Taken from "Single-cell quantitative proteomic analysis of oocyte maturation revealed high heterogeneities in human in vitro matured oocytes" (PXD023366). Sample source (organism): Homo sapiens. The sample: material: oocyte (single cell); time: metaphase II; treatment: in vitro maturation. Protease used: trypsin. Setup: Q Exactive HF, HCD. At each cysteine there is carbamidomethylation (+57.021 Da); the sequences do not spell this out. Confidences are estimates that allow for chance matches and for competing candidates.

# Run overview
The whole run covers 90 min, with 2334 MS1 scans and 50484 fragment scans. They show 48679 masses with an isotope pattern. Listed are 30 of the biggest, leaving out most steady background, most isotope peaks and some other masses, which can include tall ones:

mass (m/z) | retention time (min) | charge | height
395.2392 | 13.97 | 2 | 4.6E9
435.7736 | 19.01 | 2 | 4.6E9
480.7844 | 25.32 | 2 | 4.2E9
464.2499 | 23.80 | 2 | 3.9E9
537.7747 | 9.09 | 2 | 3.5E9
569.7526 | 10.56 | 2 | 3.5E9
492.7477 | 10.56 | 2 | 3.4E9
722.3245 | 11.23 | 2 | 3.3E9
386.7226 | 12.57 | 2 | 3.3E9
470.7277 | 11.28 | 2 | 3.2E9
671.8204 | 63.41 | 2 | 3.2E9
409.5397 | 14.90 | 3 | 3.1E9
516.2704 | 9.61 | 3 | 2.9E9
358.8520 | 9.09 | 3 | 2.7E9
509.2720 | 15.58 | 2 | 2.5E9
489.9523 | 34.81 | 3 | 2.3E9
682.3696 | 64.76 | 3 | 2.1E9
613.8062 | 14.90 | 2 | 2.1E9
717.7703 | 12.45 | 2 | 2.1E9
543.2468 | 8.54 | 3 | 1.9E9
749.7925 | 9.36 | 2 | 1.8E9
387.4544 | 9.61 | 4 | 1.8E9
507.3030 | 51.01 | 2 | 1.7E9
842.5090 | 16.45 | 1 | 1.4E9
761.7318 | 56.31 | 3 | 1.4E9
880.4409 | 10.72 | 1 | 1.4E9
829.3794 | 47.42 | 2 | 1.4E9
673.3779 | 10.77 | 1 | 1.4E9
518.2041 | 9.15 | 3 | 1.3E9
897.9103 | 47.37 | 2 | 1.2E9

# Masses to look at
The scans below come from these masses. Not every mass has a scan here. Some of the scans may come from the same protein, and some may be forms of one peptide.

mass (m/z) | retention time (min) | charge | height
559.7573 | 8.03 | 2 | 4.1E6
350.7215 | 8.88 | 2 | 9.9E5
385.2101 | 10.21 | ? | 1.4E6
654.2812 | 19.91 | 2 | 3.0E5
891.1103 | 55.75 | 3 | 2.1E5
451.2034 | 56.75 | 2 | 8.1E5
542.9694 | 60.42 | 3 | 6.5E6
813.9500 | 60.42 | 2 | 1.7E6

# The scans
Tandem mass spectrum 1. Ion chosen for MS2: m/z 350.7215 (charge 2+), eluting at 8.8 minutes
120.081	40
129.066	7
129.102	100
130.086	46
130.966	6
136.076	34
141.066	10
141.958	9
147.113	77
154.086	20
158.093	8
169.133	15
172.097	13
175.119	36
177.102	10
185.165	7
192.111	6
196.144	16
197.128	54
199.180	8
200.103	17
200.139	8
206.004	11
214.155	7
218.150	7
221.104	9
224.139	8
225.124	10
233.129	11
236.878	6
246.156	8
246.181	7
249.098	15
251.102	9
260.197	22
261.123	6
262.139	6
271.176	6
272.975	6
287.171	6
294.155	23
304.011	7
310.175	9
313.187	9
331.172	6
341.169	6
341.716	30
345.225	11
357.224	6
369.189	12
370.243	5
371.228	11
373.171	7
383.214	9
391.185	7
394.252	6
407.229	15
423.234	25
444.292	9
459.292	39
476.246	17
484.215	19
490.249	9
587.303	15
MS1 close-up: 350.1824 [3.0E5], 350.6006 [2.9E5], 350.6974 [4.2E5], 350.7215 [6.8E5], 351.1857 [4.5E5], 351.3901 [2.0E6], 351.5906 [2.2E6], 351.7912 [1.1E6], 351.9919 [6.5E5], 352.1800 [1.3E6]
Top hit: unidentified

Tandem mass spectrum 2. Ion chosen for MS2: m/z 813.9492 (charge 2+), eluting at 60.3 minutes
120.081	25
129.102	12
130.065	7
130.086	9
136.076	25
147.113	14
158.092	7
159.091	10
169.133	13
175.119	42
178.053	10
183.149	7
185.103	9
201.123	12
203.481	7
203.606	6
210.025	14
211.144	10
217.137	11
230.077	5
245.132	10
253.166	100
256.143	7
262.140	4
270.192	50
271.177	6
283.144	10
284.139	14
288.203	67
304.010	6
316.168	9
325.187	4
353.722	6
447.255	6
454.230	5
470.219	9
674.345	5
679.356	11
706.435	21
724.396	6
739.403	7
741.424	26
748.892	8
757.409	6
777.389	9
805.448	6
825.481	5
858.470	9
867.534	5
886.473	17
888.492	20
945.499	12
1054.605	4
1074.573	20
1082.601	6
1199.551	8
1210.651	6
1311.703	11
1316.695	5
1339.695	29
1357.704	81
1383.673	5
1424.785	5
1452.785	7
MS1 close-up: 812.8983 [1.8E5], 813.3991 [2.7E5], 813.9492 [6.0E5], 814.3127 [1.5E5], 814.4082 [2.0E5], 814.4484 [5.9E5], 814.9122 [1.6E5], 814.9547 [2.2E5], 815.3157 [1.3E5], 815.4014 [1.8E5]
Top hit: IRPWWFPVQELR (0.99)
Marked peaks:
- Imm-F, 120.081
- y1-NH3, 158.092
- Imm-W, 159.091
- y1, 175.119
- b2-NH3, 253.166
- internal PW-CO, 256.143
- b2, 270.192
- y2-NH3, 271.177
- internal PW, 284.139
- y2, 288.203
- internal PVQ, 325.187
- internal PVQE, 454.230
- internal PWW, 470.219
- y10(2+), 679.356
- y6-NH3, 724.396
- b5, 739.403
- y6, 741.424
- y11-NH3(2+), 748.892
- y11(2+), 757.409
- b6, 886.473
- y7, 888.492
- a8, 1054.605
- y8, 1074.573
- b8, 1082.601
- b9, 1210.651
- a10, 1311.703
- b10, 1339.695
- y10, 1357.704
- a11, 1424.785
- b11, 1452.785

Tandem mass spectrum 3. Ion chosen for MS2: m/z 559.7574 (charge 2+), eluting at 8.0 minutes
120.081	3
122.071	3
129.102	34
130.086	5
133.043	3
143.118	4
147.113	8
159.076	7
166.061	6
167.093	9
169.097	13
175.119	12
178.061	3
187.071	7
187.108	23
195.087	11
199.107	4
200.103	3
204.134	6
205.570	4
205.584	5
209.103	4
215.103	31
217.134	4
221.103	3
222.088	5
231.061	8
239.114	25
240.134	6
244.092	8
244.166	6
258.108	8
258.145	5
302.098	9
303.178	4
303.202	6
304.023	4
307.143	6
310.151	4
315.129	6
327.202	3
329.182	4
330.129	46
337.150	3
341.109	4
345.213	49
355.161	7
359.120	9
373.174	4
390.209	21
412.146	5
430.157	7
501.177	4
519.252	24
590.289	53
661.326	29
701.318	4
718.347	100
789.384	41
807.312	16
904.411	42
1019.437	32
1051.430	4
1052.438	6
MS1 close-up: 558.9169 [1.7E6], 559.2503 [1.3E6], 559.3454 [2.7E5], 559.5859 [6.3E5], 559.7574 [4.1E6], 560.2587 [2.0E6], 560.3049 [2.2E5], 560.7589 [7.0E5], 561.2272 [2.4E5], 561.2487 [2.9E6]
Top hit: VDDAGAAESQR (0.99)
Marked peaks:
- internal DA-CO, 159.076
- y1, 175.119
- internal DA, 187.071
- a2, 187.108
- internal AGA, 200.103
- b2, 215.103
- internal DD, 231.061
- internal DAG, 244.092
- internal DDA, 302.098
- y2, 303.178
- internal DAGA, 315.129
- b3, 330.129
- internal DDAG, 359.120
- y3, 390.209
- y4, 519.252
- y5, 590.289
- y6, 661.326
- y7-NH3, 701.318
- y7, 718.347
- y8, 789.384
- y9, 904.411
- y10, 1019.437

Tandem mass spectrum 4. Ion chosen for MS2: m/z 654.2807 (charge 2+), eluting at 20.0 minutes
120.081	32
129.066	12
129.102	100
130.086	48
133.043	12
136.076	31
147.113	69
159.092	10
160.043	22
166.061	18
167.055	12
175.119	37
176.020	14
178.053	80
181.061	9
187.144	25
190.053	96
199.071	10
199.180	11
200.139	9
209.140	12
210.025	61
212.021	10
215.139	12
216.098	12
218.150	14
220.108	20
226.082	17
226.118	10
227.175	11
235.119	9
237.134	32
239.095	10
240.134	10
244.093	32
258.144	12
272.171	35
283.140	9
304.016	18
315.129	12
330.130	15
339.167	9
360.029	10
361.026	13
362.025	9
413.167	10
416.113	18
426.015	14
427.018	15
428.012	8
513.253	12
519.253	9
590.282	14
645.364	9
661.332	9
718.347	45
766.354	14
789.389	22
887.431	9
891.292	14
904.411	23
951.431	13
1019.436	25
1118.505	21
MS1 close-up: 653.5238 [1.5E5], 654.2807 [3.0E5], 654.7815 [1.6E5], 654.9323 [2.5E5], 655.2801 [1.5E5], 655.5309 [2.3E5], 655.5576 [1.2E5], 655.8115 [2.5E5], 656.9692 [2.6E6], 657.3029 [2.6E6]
Against scan 3, this peptide measures about 189.05 Da heavier. The peaks in common include that scan's y1, y4, y6, y7, y8, y9 and y10.
Top hit: (ac)-M(ox)VDDAGAAESQR (0.99)
Marked peaks:
- y1, 175.119
- b1, 190.053
- internal DAG, 244.093
- internal DAGA, 315.129
- internal VDD, 330.130
- y4, 519.253
- y6, 661.332
- y7, 718.347
- y8, 789.389
- y9, 904.411
- y10, 1019.436
- y11, 1118.505

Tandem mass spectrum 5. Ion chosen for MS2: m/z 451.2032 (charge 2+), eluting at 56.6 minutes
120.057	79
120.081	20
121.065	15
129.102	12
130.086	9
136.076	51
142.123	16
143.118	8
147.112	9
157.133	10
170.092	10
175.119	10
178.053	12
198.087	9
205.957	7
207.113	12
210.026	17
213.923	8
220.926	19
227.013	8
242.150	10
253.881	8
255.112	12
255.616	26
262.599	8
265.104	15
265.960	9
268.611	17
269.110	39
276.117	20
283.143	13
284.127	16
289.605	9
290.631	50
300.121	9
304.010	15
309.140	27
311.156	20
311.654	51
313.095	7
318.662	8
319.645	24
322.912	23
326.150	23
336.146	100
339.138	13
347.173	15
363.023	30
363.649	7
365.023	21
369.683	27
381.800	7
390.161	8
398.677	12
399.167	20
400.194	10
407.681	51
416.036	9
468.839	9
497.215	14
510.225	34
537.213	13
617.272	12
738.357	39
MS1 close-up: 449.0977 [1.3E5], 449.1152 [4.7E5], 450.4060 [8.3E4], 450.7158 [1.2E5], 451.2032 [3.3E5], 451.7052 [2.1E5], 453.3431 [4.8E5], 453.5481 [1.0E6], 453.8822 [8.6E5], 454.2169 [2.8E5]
Top hit: no reliable match

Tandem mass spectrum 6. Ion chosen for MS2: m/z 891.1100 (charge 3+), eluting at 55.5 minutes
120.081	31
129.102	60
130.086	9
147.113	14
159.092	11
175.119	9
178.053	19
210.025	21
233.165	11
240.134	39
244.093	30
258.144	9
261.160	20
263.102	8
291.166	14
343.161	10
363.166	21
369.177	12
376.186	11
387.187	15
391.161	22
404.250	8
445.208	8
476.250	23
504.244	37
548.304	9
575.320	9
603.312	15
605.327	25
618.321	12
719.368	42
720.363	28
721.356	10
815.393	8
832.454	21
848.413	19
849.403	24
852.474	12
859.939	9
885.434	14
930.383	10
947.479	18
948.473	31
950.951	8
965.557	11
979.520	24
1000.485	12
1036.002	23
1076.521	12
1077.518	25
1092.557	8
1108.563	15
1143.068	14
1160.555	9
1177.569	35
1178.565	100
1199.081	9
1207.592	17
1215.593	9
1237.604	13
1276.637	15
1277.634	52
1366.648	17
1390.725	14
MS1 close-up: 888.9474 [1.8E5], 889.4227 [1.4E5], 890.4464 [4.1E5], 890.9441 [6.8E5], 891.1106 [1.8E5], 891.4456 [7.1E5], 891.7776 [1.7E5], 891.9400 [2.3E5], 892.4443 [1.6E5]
Top hit: EKETLAVNYEKEEEFLTNELSR (0.99)
Marked peaks:
- Imm-F, 120.081
- y1, 175.119
- b2-H2O, 240.134
- b2, 258.144
- b3-H2O, 369.177
- b3, 387.187
- internal FLTN, 476.250
- y5, 618.321
- y6, 719.368
- y7, 832.454
- precursor-NH3(3+), 885.434
- y15(2+), 950.951
- y8, 979.520
- y16(2+), 1000.485
- y17(2+), 1036.002
- y9, 1108.563
- y19(2+), 1143.068
- b10-NH3, 1160.555
- b10, 1177.569
- y20-NH3(2+), 1199.081
- y20(2+), 1207.592
- y10, 1237.604
- y11, 1366.648

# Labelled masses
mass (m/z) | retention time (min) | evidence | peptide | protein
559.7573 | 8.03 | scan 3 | VDDAGAAESQR | OOEP
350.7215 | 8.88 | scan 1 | unknown | -
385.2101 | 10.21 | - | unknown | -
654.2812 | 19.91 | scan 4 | (ac)-M(ox)VDDAGAAESQR | OOEP
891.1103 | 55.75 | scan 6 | EKETLAVNYEKEEEFLTNELSR | CCDC6
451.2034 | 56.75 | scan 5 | unknown | -
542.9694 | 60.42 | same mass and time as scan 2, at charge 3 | IRPWWFPVQELR | OOEP
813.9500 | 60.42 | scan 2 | IRPWWFPVQELR | OOEP

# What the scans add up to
- Scans 2, 3 and 4: 3 peptides of Oocyte-expressed protein homolog (OOEP, A6NGQ2). These scans cover residues 1-12 and 36-47 of its 149 residues.